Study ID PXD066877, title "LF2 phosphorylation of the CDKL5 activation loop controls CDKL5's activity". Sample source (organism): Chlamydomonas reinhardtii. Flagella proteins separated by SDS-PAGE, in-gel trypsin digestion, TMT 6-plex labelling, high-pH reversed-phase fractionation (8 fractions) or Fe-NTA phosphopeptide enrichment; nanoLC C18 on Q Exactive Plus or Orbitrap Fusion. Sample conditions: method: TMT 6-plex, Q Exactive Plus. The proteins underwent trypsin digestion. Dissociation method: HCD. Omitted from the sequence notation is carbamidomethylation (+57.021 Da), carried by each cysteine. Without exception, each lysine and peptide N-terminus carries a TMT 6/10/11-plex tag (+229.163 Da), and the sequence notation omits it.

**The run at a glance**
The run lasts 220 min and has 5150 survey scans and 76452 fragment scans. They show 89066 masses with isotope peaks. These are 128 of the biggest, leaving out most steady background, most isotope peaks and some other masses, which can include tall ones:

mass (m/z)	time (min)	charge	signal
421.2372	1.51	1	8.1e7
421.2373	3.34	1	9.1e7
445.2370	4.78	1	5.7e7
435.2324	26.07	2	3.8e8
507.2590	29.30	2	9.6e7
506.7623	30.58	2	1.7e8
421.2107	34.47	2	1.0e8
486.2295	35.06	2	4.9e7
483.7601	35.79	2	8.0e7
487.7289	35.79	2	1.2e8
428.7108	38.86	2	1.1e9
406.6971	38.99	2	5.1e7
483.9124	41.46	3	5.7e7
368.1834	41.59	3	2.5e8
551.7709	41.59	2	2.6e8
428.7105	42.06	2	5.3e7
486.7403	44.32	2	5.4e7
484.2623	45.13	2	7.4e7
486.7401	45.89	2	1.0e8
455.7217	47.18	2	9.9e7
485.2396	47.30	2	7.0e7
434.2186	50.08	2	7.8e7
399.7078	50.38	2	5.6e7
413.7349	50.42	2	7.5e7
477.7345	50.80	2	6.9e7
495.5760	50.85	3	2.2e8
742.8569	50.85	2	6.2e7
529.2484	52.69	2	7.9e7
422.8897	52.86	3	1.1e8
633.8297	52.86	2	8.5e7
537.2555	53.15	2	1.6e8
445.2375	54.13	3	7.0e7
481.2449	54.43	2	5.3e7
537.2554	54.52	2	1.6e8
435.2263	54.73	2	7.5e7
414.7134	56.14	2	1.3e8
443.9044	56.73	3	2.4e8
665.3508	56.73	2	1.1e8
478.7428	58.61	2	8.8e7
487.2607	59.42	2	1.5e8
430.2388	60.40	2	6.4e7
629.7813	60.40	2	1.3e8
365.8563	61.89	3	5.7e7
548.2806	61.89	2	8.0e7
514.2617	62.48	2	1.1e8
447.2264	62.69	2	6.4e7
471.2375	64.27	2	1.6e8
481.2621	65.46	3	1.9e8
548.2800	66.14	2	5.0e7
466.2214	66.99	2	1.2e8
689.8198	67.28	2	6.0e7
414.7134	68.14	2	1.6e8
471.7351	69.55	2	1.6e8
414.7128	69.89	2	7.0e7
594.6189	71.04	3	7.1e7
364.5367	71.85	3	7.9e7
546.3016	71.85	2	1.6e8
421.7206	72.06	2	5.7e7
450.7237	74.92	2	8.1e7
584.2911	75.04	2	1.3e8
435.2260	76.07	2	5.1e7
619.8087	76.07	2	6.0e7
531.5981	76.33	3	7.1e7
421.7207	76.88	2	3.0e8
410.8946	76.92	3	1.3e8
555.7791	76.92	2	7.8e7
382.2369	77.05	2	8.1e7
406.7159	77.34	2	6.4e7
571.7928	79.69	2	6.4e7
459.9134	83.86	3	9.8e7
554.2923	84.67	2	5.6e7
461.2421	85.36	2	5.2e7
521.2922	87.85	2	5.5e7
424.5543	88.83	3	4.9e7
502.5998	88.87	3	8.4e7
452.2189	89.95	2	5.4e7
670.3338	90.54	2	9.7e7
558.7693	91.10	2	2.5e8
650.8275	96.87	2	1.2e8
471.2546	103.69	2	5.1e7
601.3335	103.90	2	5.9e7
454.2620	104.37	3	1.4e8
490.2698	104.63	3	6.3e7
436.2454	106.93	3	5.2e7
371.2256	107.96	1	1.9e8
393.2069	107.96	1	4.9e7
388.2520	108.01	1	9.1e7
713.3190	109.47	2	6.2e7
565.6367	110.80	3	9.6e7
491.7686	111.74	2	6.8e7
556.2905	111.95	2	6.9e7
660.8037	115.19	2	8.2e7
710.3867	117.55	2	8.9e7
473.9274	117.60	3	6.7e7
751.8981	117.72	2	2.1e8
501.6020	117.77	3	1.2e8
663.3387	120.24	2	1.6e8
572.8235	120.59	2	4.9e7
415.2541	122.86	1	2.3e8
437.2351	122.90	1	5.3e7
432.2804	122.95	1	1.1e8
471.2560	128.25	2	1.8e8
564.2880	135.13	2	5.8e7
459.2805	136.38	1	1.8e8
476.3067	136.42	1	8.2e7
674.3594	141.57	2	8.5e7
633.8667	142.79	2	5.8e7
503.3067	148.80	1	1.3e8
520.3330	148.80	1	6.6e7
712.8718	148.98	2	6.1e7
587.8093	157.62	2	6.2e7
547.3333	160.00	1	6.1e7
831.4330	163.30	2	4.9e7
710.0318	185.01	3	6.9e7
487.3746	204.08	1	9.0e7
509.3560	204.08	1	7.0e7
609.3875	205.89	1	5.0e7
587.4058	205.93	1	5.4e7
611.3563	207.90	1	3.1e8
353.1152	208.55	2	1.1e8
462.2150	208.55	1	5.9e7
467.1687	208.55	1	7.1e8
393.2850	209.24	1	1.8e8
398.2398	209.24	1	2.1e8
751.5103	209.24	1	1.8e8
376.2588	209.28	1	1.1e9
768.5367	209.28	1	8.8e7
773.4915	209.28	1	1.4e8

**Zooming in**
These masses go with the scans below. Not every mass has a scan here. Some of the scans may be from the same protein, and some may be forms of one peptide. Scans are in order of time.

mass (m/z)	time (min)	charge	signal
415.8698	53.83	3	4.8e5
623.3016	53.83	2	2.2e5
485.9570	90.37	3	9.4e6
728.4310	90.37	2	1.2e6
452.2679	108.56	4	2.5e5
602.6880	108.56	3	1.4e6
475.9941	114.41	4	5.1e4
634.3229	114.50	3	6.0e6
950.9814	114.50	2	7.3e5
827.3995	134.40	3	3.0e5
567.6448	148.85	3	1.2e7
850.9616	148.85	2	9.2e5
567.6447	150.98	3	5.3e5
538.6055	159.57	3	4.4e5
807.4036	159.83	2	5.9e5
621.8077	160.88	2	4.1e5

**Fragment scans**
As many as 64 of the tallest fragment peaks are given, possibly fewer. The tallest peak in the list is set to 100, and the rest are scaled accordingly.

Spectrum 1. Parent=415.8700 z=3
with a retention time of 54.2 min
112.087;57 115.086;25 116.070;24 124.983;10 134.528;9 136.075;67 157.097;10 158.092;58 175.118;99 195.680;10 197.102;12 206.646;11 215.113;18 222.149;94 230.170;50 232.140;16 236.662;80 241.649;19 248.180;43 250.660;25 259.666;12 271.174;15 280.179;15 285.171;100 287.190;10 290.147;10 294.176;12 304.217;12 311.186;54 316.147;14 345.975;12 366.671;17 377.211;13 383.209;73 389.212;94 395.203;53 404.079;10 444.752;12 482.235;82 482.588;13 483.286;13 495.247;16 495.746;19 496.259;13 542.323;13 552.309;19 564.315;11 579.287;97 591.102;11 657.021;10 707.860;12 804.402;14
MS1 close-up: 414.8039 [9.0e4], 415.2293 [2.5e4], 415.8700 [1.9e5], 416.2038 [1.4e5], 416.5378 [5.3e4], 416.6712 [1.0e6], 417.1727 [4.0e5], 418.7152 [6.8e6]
Proposed sequence: GRGS[+79.9663]PSYGR
Estimated confidence: 99%
From: RNA helicase (CHLRE_01g021600v5, A0A2K3E652)
Assigned peaks: 175.118 -> y1; 232.140 -> y2; 395.203 -> y3; 482.235 -> y4; 579.287 -> y5; 290.147 -> y5(2+); 287.190 -> b1; 222.149 -> b2(2+); 250.660 -> b3(2+); 158.092 -> y1-NH3; 215.113 -> y2-NH3; 483.286 -> b3-NH3; 285.171 -> b4-H3PO4(2+); 377.211 -> b6-H3PO4(2+); 383.209 -> parent-H3PO4(3+); 112.087 -> immonium R-NH3; 136.075 -> immonium Y; 230.170 -> intact tag

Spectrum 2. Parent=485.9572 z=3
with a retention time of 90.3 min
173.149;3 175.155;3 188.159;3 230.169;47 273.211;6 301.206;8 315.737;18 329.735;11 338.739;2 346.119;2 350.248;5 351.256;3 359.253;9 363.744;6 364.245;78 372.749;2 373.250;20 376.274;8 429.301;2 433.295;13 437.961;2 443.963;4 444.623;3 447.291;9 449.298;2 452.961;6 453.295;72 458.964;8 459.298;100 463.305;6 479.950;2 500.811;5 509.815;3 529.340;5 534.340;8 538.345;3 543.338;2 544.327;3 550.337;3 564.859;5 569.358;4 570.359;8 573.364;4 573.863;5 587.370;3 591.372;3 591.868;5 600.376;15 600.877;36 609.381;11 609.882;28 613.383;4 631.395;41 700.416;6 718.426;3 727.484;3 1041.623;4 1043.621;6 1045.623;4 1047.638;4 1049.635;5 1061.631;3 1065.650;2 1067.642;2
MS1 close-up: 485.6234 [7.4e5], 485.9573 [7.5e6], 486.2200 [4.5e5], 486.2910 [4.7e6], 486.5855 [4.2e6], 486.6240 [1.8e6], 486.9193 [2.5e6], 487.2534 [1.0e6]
Proposed sequence: AKS[+79.9663]PTGK
Estimated confidence: 99%
From: Cilia- and flagella-associated protein 54 (CFAP54, A8J666)
Assigned peaks: 376.274 -> y1; 433.295 -> y2; 534.340 -> y3; 631.395 -> y4; 301.206 -> b1; 329.735 -> b2(2+); 613.383 -> y4-H2O; 700.416 -> y5-H3PO4; 529.340 -> y6-H3PO4(2+); 727.484 -> b3-H3PO4; 364.245 -> b3-H3PO4(2+); 273.211 -> a1; 453.295 -> parent-H3PO4(3+); 479.950 -> parent-H2O(3+); 230.169 -> intact tag

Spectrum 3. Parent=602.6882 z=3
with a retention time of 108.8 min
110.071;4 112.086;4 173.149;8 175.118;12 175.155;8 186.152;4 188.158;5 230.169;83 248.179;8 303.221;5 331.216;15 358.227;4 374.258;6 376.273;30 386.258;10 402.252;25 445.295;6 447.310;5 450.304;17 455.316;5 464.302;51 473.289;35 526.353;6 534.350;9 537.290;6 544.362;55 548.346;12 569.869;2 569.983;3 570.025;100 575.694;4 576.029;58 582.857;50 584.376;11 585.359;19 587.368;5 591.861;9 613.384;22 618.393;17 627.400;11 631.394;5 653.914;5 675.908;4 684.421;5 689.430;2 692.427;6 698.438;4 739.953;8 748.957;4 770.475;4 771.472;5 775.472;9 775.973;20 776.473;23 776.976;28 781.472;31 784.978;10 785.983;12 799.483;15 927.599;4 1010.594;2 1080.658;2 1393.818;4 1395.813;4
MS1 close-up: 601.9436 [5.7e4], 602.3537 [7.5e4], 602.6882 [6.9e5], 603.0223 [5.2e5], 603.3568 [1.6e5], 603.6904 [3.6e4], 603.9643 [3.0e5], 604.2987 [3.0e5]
Proposed sequence: TAAPKPAS[+79.9663]PAK
Estimated confidence: 99%
From: Cilia- and flagella-associated protein 54 (CFAP54, A8J666)
Assigned peaks: 376.273 -> y1; 447.310 -> y2; 544.362 -> y3; 331.216 -> b1; 402.252 -> b2; 473.289 -> b3; 927.599 -> b5; 464.302 -> b5(2+); 548.346 -> b7(2+); 526.353 -> y3-H2O; 613.384 -> y4-H3PO4; 684.421 -> y5-H3PO4; 781.472 -> y6-H3PO4; 569.869 -> y7-H3PO4(2+); 618.393 -> y8-H3PO4(2+); 653.914 -> y9-H3PO4(2+); 689.430 -> y10-H3PO4(2+); 582.857 -> b8-H3PO4(2+); 303.221 -> a1; 374.258 -> a2; 445.295 -> a3; 570.025 -> parent-H3PO4(3+); 455.316 -> int(PK); 230.169 -> intact tag

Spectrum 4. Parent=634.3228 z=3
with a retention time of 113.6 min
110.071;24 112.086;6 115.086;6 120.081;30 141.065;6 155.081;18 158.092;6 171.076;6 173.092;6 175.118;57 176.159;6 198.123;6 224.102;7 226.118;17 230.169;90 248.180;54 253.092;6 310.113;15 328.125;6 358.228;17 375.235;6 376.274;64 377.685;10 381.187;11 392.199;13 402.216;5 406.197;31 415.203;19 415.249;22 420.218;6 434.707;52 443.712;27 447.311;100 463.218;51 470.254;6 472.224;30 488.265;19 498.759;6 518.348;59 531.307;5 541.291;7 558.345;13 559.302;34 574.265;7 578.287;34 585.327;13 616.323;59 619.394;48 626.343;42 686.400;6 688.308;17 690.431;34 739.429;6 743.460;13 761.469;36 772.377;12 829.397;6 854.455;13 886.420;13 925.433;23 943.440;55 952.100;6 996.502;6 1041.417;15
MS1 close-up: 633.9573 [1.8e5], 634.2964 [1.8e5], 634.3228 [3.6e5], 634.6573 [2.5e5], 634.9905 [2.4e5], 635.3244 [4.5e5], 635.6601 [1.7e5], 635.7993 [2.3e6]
Proposed sequence: GGGSAGS[+79.9663]SGGGVAATAAK
Estimated confidence: 55%
Other possibilities: GGGSAGSS[+79.9663]GGGVAATAAK [45%]
The site of the modification is ambiguous.
From: Cilia- and flagella-associated protein 54 (CFAP54, A8J666)
Assigned peaks, taking the likeliest candidate: 376.274 -> y1; 447.311 -> y2; 518.348 -> y3; 619.394 -> y4; 690.431 -> y5; 761.469 -> y6; 488.265 -> b4; 559.302 -> b5; 616.323 -> b6; 1041.417 -> b11; 743.460 -> y6-H2O; 470.254 -> b4-H2O; 541.291 -> b5-H2O; 772.377 -> b8-H3PO4; 829.397 -> b9-H3PO4; 886.420 -> b10-H3PO4; 943.440 -> b11-H3PO4; 531.307 -> a5; 155.081 -> int(AT-H2O); 173.092 -> int(AT); 230.169 -> intact tag

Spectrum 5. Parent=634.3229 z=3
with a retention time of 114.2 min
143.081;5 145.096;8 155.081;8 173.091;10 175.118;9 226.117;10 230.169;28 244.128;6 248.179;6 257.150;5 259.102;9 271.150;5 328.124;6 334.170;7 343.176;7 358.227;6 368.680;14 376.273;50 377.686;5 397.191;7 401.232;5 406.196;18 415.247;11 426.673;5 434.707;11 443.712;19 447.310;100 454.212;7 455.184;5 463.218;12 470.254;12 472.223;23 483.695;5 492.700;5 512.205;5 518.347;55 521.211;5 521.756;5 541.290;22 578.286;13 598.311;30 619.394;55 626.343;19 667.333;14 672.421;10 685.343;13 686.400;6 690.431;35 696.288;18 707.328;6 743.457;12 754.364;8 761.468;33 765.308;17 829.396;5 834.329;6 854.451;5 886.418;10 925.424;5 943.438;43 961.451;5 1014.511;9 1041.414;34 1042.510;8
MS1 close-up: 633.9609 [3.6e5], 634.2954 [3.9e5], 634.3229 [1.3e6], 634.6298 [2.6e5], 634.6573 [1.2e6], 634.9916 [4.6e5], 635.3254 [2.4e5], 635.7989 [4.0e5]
Proposed sequence: GGGS[+79.9663]AGSSGGGVAATAAK
Estimated confidence: 99%
From: Cilia- and flagella-associated protein 54 (CFAP54, A8J666)
Assigned peaks: 376.273 -> y1; 447.310 -> y2; 518.347 -> y3; 619.394 -> y4; 690.431 -> y5; 761.468 -> y6; 401.232 -> b3; 696.288 -> b6; 1041.414 -> b11; 672.421 -> y5-H2O; 743.457 -> y6-H2O; 470.254 -> b4-H3PO4; 541.290 -> b5-H3PO4; 598.311 -> b6-H3PO4; 685.343 -> b7-H3PO4; 765.308 -> b7-H2O; 829.396 -> b9-H3PO4; 886.418 -> b10-H3PO4; 943.438 -> b11-H3PO4; 1042.510 -> b12-H3PO4; 143.081 -> int(AA); 145.096 -> int(AT-CO); 155.081 -> int(AT-H2O); 173.091 -> int(AT); 226.117 -> int(AAT-H2O); 244.128 -> int(AAT); 259.102 -> int(SGGG); 230.169 -> intact tag

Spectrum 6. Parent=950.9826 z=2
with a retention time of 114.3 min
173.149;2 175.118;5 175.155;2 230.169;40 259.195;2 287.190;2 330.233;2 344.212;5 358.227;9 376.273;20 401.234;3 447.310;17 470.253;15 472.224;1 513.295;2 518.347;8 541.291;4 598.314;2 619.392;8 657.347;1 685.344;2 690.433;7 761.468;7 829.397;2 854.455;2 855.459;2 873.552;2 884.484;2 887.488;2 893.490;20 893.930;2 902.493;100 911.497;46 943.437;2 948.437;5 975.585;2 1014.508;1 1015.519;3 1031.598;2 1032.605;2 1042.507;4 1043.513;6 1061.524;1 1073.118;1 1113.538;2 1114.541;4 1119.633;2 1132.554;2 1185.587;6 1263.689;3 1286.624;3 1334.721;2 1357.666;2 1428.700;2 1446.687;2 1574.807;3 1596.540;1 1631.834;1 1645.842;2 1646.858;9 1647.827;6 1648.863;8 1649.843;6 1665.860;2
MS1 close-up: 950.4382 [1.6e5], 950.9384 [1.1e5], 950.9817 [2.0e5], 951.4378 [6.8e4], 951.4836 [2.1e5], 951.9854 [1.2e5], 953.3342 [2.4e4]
The same neutral mass as scan 5, at another charge and at about the same time. Recurring here: scan 5's b3, y1, y2, y3, y4, y5 and y6.
Proposed sequence: GGGS[+79.9663]AGSSGGGVAATAAK
Estimated confidence: 95%
From: Cilia- and flagella-associated protein 54 (CFAP54, A8J666)
Assigned peaks: 376.273 -> y1; 447.310 -> y2; 518.347 -> y3; 619.392 -> y4; 690.433 -> y5; 761.468 -> y6; 1031.598 -> y10; 287.190 -> b1; 344.212 -> b2; 401.234 -> b3; 470.253 -> b4-H3PO4; 541.291 -> b5-H3PO4; 598.314 -> b6-H3PO4; 685.344 -> b7-H3PO4; 829.397 -> b9-H3PO4; 943.437 -> b11-H3PO4; 1042.507 -> b12-H3PO4; 1113.538 -> b13-H3PO4; 259.195 -> a1; 230.169 -> intact tag

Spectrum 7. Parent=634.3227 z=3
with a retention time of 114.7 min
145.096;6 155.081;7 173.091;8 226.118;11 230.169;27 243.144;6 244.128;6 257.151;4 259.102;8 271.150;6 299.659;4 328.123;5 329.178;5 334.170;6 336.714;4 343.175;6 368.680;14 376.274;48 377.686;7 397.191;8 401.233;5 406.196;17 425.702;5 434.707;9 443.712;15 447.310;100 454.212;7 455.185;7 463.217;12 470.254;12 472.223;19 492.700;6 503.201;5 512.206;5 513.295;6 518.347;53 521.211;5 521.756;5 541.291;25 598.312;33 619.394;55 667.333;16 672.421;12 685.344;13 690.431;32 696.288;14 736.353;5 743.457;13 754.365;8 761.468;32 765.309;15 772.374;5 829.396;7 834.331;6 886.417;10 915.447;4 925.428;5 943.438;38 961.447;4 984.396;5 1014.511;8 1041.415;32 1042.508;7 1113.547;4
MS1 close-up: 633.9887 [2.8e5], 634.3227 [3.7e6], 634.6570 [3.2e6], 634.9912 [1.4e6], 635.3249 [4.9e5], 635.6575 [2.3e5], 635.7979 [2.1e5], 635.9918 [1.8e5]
Same precursor as scan 5. The peaks in common include scan 5's b6, b11, y1, y2, y3, y4, y5 and y6.
Proposed sequence: GGGS[+79.9663]AGSSGGGVAATAAK
Estimated confidence: 99%
From: Cilia- and flagella-associated protein 54 (CFAP54, A8J666)
Assigned peaks: 376.274 -> y1; 447.310 -> y2; 518.347 -> y3; 619.394 -> y4; 690.431 -> y5; 761.468 -> y6; 401.233 -> b3; 696.288 -> b6; 984.396 -> b10; 1041.415 -> b11; 672.421 -> y5-H2O; 336.714 -> y5-H2O(2+); 743.457 -> y6-H2O; 470.254 -> b4-H3PO4; 541.291 -> b5-H3PO4; 598.312 -> b6-H3PO4; 685.344 -> b7-H3PO4; 765.309 -> b7-H2O; 772.374 -> b8-H3PO4; 829.396 -> b9-H3PO4; 886.417 -> b10-H3PO4; 943.438 -> b11-H3PO4; 1042.508 -> b12-H3PO4; 1113.547 -> b13-H3PO4; 145.096 -> int(AT-CO); 155.081 -> int(AT-H2O); 173.091 -> int(AT); 226.118 -> int(AAT-H2O); 244.128 -> int(AAT); 259.102 -> int(SGGG); 230.169 -> intact tag

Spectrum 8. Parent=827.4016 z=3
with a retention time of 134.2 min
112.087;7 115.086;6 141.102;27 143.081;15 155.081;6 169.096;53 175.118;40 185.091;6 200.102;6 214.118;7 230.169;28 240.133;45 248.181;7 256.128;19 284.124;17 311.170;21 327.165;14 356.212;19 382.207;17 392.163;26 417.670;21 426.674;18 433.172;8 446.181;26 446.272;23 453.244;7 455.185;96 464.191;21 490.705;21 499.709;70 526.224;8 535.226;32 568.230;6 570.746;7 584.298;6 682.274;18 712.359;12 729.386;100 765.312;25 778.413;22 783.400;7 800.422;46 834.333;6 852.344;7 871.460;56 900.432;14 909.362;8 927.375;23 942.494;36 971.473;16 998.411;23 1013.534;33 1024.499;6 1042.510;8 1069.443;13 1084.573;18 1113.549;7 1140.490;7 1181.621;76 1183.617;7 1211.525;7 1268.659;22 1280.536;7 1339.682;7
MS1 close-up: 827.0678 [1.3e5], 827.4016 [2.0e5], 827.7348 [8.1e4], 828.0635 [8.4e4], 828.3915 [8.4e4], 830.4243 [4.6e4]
Proposed sequence: GS[+79.9663]GGGGTSGAAAASPAAAAAPGETAVR via the M+1 peak
Estimated confidence: 90%
Assigned peaks: 175.118 -> y1; 446.272 -> y4; 729.386 -> y7; 800.422 -> y8; 871.460 -> y9; 942.494 -> y10; 1013.534 -> y11; 1084.573 -> y12; 1181.621 -> y13; 1268.659 -> y14; 1339.682 -> y15; 568.230 -> b4; 682.274 -> b6; 927.375 -> b9; 998.411 -> b10; 1069.443 -> b11; 1140.490 -> b12; 1211.525 -> b13; 712.359 -> y7-NH3; 783.400 -> y8-NH3; 356.212 -> b2-H3PO4; 584.298 -> b6-H3PO4; 765.312 -> b7-H2O; 852.344 -> b8-H2O; 909.362 -> b9-H2O; 900.432 -> b10-H3PO4; 971.473 -> b11-H3PO4; 1042.510 -> b12-H3PO4; 1113.549 -> b13-H3PO4; 1280.536 -> b14-H2O; 115.086 -> int(AA-CO); 141.102 -> int(PA-CO); 143.081 -> int(AA); 155.081 -> int(PG); 169.096 -> int(PA); 185.091 -> int(SP); 200.102 -> int(GAA); 214.118 -> int(AAA); 240.133 -> int(PAA); 256.128 -> int(ASP); 284.124 -> int(PGE); 311.170 -> int(PAAA); 327.165 -> int(AASP); 382.207 -> int(PAAAA); 453.244 -> int(PAAAAA); 112.087 -> immonium R-NH3; 230.169 -> intact tag

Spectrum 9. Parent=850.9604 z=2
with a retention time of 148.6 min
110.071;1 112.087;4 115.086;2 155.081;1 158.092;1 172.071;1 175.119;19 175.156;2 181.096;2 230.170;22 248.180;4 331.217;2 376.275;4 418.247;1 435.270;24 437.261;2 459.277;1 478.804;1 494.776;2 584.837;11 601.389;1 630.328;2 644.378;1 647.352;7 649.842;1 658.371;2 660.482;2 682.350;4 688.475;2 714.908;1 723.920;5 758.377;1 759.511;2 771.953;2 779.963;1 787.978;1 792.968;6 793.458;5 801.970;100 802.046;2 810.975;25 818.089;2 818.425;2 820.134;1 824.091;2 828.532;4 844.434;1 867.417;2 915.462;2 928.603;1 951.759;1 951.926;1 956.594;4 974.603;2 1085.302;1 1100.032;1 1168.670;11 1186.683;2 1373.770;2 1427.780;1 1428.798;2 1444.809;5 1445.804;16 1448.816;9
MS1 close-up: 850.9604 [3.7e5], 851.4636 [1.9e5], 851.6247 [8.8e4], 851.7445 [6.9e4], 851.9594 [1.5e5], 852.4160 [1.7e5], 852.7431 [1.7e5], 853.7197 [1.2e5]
Proposed sequence: TKAS[+79.9663]QPDFLR
Estimated confidence: 99%
From: Cilia- and flagella-associated protein 54 (CFAP54, A8J666)
Assigned peaks: 175.119 -> y1; 435.270 -> y3; 647.352 -> y5; 331.217 -> b1; 688.475 -> b2; 759.511 -> b3; 158.092 -> y1-NH3; 418.247 -> y3-NH3; 630.328 -> y5-NH3; 758.377 -> y6-NH3; 844.434 -> y7-H3PO4; 915.462 -> y8-H3PO4; 828.532 -> b4-H3PO4; 956.594 -> b5-H3PO4; 478.804 -> b5-H3PO4(2+); 1168.670 -> b7-H3PO4; 584.837 -> b7-H3PO4(2+); 658.371 -> b8-H3PO4(2+); 714.908 -> b9-H3PO4(2+); 660.482 -> a2; 801.970 -> parent-H3PO4(2+); 112.087 -> immonium R-NH3; 230.170 -> intact tag

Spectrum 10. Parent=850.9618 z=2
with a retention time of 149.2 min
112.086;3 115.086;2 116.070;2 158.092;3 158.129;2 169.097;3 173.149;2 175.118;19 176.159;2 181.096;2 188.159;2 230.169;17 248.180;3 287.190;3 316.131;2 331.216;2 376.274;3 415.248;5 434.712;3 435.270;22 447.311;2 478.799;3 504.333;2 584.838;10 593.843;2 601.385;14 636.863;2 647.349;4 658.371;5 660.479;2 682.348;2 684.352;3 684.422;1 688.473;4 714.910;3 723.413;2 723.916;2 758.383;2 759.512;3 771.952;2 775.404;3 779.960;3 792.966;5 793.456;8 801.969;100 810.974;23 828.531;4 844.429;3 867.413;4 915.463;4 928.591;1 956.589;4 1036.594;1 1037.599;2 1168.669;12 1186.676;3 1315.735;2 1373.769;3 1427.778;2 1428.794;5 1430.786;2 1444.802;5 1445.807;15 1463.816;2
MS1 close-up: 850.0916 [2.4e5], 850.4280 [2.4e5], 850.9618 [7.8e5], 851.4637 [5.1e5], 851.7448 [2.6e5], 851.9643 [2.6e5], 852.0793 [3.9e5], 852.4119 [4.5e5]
Same precursor as scan 9. Recurring here: scan 9's b1, b2, b3, y1, y3 and y5.
Proposed sequence: TKAS[+79.9663]QPDFLR
Estimated confidence: 99%
From: Cilia- and flagella-associated protein 54 (CFAP54, A8J666)
Assigned peaks: 175.118 -> y1; 435.270 -> y3; 647.349 -> y5; 775.404 -> y6; 331.216 -> b1; 688.473 -> b2; 759.512 -> b3; 158.092 -> y1-NH3; 758.383 -> y6-NH3; 844.429 -> y7-H3PO4; 915.463 -> y8-H3PO4; 636.863 -> y9-H3PO4(2+); 828.531 -> b4-H3PO4; 956.589 -> b5-H3PO4; 478.799 -> b5-H3PO4(2+); 1168.669 -> b7-H3PO4; 584.838 -> b7-H3PO4(2+); 1315.735 -> b8-H3PO4; 658.371 -> b8-H3PO4(2+); 714.910 -> b9-H3PO4(2+); 660.479 -> a2; 801.969 -> parent-H3PO4(2+); 112.086 -> immonium R-NH3; 230.169 -> intact tag

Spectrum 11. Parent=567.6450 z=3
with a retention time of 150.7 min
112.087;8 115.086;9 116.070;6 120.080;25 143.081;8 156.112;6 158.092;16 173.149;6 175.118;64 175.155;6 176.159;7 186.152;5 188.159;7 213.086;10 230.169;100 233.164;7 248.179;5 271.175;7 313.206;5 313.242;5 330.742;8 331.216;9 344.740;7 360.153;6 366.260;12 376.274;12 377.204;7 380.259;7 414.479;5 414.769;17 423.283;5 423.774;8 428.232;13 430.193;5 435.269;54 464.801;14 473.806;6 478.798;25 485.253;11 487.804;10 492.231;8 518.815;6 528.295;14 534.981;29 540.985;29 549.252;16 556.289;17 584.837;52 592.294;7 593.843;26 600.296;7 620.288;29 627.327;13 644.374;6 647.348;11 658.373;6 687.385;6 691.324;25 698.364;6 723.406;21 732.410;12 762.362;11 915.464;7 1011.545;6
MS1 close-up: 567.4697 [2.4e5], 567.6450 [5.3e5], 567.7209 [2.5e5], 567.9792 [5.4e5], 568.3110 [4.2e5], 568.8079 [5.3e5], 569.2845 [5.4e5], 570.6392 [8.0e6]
The same neutral mass as scan 10, at another charge, but 2 min later. Shared peaks include that scan's b1, y1, y3 and y5.
Proposed sequence: TKAS[+79.9663]QPDFLR
Estimated confidence: 99%
From: Cilia- and flagella-associated protein 54 (CFAP54, A8J666)
Assigned peaks: 175.118 -> y1; 435.269 -> y3; 647.348 -> y5; 331.216 -> b1; 344.740 -> b2(2+); 380.259 -> b3(2+); 158.092 -> y1-NH3; 271.175 -> y2-NH3; 915.464 -> y8-H3PO4; 414.769 -> b4-H3PO4(2+); 478.798 -> b5-H3PO4(2+); 584.837 -> b7-H3PO4(2+); 658.373 -> b8-H3PO4(2+); 534.981 -> parent-H3PO4(3+); 360.153 -> int(PDF); 112.087 -> immonium R-NH3; 120.080 -> immonium F; 230.169 -> intact tag

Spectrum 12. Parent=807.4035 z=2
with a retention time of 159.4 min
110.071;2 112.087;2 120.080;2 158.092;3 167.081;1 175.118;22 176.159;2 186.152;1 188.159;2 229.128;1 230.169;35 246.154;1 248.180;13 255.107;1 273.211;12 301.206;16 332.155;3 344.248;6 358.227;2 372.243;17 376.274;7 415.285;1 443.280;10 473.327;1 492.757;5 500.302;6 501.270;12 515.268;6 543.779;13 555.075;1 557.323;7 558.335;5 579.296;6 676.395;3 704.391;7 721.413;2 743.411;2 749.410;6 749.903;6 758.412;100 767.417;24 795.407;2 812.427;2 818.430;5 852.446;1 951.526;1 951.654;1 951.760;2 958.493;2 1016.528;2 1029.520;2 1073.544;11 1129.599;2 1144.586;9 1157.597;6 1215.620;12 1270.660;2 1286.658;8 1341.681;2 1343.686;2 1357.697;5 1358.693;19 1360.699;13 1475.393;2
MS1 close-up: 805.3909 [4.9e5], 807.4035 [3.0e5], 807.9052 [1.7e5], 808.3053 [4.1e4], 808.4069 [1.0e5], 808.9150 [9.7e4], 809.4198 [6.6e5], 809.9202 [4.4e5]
Proposed sequence: AAAGGFNAS[+79.9663]AGALAR
Estimated confidence: 99%
From: Cilia- and flagella-associated protein 54 (CFAP54, A8J666)
Assigned peaks: 175.118 -> y1; 246.154 -> y2; 558.335 -> y6; 301.206 -> b1; 372.243 -> b2; 443.280 -> b3; 500.302 -> b4; 557.323 -> b5; 704.391 -> b6; 818.430 -> b7; 158.092 -> y1-NH3; 229.128 -> y2-NH3; 812.427 -> y9-H3PO4; 1016.528 -> y11-H3PO4; 1073.544 -> y12-H3PO4; 1144.586 -> y13-H3PO4; 1215.620 -> y14-H3PO4; 958.493 -> b9-H3PO4; 1029.520 -> b10-H3PO4; 1157.597 -> b12-H3PO4; 1270.660 -> b13-H3PO4; 273.211 -> a1; 344.248 -> a2; 415.285 -> a3; 676.395 -> a6; 758.412 -> parent-H3PO4(2+); 112.087 -> immonium R-NH3; 120.080 -> immonium F; 230.169 -> intact tag

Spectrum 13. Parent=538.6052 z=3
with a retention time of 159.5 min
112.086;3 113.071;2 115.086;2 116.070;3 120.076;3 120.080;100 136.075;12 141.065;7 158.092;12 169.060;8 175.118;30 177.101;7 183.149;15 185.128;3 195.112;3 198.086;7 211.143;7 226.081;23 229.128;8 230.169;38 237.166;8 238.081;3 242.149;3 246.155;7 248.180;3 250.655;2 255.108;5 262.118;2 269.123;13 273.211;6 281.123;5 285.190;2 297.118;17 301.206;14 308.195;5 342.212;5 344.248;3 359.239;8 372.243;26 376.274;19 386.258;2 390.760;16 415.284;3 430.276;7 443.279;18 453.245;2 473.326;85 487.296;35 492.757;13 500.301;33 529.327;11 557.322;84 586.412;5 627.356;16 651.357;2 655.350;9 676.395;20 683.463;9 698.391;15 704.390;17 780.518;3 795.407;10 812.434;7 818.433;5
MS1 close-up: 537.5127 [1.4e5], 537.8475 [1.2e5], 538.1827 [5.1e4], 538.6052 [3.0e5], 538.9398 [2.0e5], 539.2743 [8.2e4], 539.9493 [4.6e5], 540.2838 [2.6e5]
The same neutral mass as scan 12, at another charge and at about the same time. Recurring here: that scan's b2, b3, b4, b5, b6, b7, y1 and y2.
Proposed sequence: AAAGGFNAS[+79.9663]AGALAR
Estimated confidence: 99%
From: Cilia- and flagella-associated protein 54 (CFAP54, A8J666)
Assigned peaks: 175.118 -> y1; 246.155 -> y2; 359.239 -> y3; 430.276 -> y4; 487.296 -> y5; 301.206 -> b1; 372.243 -> b2; 443.279 -> b3; 500.301 -> b4; 557.322 -> b5; 704.390 -> b6; 818.433 -> b7; 158.092 -> y1-NH3; 229.128 -> y2-NH3; 342.212 -> y3-NH3; 627.356 -> y7-H3PO4; 698.391 -> y8-H3PO4; 812.434 -> y9-H3PO4; 273.211 -> a1; 344.248 -> a2; 415.284 -> a3; 529.327 -> a5; 676.395 -> a6; 185.128 -> int(AL); 242.149 -> int(GAL); 262.118 -> int(FN); 112.086 -> immonium R-NH3; 120.080 -> immonium F; 230.169 -> intact tag

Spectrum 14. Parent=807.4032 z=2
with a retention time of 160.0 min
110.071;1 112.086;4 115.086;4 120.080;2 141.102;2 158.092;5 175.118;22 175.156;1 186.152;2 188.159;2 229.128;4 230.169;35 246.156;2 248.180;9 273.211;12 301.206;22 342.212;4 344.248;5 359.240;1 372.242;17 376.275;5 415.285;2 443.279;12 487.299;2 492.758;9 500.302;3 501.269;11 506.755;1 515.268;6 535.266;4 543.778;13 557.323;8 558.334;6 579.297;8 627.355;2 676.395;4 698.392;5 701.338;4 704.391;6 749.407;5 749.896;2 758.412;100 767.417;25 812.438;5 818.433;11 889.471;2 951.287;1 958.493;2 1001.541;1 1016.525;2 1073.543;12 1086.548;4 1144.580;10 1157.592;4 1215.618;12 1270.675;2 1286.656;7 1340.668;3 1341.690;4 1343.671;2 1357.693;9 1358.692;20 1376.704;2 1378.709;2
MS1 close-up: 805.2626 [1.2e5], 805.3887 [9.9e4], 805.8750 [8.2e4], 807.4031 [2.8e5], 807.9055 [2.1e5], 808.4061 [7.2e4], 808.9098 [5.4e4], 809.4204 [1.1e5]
Same precursor as scan 12. Shared peaks include that scan's b3, b4, b5, b6, b7, y1, y2 and y6.
Proposed sequence: AAAGGFNAS[+79.9663]AGALAR
Estimated confidence: 99%
From: Cilia- and flagella-associated protein 54 (CFAP54, A8J666)
Assigned peaks: 175.118 -> y1; 246.156 -> y2; 359.240 -> y3; 487.299 -> y5; 558.334 -> y6; 301.206 -> b1; 372.242 -> b2; 443.279 -> b3; 500.302 -> b4; 557.323 -> b5; 704.391 -> b6; 818.433 -> b7; 889.471 -> b8; 158.092 -> y1-NH3; 229.128 -> y2-NH3; 342.212 -> y3-NH3; 627.355 -> y7-H3PO4; 698.392 -> y8-H3PO4; 812.438 -> y9-H3PO4; 1016.525 -> y11-H3PO4; 1073.543 -> y12-H3PO4; 1144.580 -> y13-H3PO4; 1215.618 -> y14-H3PO4; 958.493 -> b9-H3PO4; 1086.548 -> b11-H3PO4; 1157.592 -> b12-H3PO4; 1270.675 -> b13-H3PO4; 273.211 -> a1; 344.248 -> a2; 415.285 -> a3; 676.395 -> a6; 758.412 -> parent-H3PO4(2+); 112.086 -> immonium R-NH3; 120.080 -> immonium F; 230.169 -> intact tag

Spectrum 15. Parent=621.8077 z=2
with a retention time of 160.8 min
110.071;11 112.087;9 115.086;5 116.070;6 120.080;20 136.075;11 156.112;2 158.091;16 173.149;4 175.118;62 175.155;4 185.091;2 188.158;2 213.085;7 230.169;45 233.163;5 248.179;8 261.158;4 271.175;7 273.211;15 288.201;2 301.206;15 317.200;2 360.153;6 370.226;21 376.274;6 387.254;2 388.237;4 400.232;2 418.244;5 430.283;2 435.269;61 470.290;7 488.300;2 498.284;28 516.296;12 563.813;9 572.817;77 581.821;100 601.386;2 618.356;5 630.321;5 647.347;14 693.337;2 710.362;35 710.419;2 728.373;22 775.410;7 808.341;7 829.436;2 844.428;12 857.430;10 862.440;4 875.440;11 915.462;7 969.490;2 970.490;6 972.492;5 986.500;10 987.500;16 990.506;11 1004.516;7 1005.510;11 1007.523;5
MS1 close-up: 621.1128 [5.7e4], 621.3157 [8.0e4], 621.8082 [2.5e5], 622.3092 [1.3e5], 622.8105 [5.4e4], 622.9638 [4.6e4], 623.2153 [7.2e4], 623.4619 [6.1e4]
Against scan 9, the neutral mass is about 458.31 Da lighter. Shared peaks include scan 9's y1, y3 and y5. Shifted by that mass: that scan's b3 to 301.206 (b1 here).
Proposed sequence: AS[+79.9663]QPDFLR
Estimated confidence: 99%
From: Cilia- and flagella-associated protein 54 (CFAP54, A8J666)
Assigned peaks: 175.118 -> y1; 288.201 -> y2; 435.269 -> y3; 647.347 -> y5; 775.410 -> y6; 301.206 -> b1; 808.341 -> b5; 158.091 -> y1-NH3; 271.175 -> y2-NH3; 418.244 -> y3-NH3; 630.321 -> y5-NH3; 844.428 -> y7-H3PO4; 370.226 -> b2-H3PO4; 498.284 -> b3-H3PO4; 710.362 -> b5-H3PO4; 857.430 -> b6-H3PO4; 273.211 -> a1; 572.817 -> parent-H3PO4(2+); 185.091 -> int(PD-CO); 213.085 -> int(PD); 233.163 -> int(FL-CO); 261.158 -> int(FL); 360.153 -> int(PDF); 112.087 -> immonium R-NH3; 120.080 -> immonium F; 230.169 -> intact tag

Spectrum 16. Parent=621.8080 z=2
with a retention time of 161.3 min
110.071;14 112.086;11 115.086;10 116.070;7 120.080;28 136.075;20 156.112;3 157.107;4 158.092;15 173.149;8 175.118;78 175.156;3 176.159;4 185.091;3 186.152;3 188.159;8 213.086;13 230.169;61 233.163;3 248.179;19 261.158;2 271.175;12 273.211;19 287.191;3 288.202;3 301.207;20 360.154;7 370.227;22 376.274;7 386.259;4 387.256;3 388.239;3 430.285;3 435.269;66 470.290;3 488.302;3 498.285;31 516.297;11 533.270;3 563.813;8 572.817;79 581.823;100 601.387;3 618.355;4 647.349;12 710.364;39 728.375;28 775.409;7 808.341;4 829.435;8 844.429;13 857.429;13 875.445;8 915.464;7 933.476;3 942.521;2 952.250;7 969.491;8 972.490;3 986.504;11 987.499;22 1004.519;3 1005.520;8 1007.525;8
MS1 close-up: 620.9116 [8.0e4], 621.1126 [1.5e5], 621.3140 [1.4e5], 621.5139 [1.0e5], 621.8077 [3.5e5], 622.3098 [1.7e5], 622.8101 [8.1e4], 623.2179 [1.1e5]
Same precursor as scan 15. Shared peaks include that scan's b1, b5, y1, y2, y3, y5 and y6.
Proposed sequence: AS[+79.9663]QPDFLR
Estimated confidence: 99%
From: Cilia- and flagella-associated protein 54 (CFAP54, A8J666)
Assigned peaks: 175.118 -> y1; 288.202 -> y2; 435.269 -> y3; 647.349 -> y5; 775.409 -> y6; 301.207 -> b1; 808.341 -> b5; 157.107 -> y1-H2O; 158.092 -> y1-NH3; 271.175 -> y2-NH3; 533.270 -> y4-NH3; 844.429 -> y7-H3PO4; 370.227 -> b2-H3PO4; 498.285 -> b3-H3PO4; 710.364 -> b5-H3PO4; 857.429 -> b6-H3PO4; 273.211 -> a1; 572.817 -> parent-H3PO4(2+); 185.091 -> int(PD-CO); 213.086 -> int(PD); 233.163 -> int(FL-CO); 261.158 -> int(FL); 360.154 -> int(PDF); 112.086 -> immonium R-NH3; 120.080 -> immonium F; 230.169 -> intact tag

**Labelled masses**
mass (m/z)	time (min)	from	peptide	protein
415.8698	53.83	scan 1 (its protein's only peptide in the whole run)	GRGS[+79.9663]PSYGR	RNA helicase (A0A2K3E652) (rests on one peptide)
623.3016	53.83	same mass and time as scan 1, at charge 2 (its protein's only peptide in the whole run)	GRGS[+79.9663]PSYGR	RNA helicase (A0A2K3E652) (rests on one peptide)
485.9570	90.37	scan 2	AKS[+79.9663]PTGK	CFAP54
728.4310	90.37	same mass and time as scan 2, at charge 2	AKS[+79.9663]PTGK	CFAP54
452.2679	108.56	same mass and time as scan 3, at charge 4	TAAPKPAS[+79.9663]PAK	CFAP54
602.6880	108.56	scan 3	TAAPKPAS[+79.9663]PAK	CFAP54
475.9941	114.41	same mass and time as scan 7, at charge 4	GGGS[+79.9663]AGSSGGGVAATAAK	CFAP54
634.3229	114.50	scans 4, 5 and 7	GGGS[+79.9663]AGSSGGGVAATAAK	CFAP54
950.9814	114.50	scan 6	GGGS[+79.9663]AGSSGGGVAATAAK	CFAP54
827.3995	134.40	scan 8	GS[+79.9663]GGGGTSGAAAASPAAAAAPGETAVR via the M+1 peak	-
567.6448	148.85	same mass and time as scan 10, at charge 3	TKAS[+79.9663]QPDFLR	CFAP54
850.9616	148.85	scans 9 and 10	TKAS[+79.9663]QPDFLR	CFAP54
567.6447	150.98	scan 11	TKAS[+79.9663]QPDFLR	CFAP54
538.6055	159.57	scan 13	AAAGGFNAS[+79.9663]AGALAR	CFAP54
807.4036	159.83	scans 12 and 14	AAAGGFNAS[+79.9663]AGALAR	CFAP54
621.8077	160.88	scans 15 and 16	AS[+79.9663]QPDFLR	CFAP54

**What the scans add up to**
- Scans 2, 3, 4, 5, 6, 7, 9, 10, 11, 12, 13, 14, 15 and 16: 6 peptides of Cilia- and flagella-associated protein 54 (CFAP54, A8J666). These scans cover residues 1838-1847, 2179-2189, 2264-2270, 2626-2640 and 2647-2664 of its 3081 residues.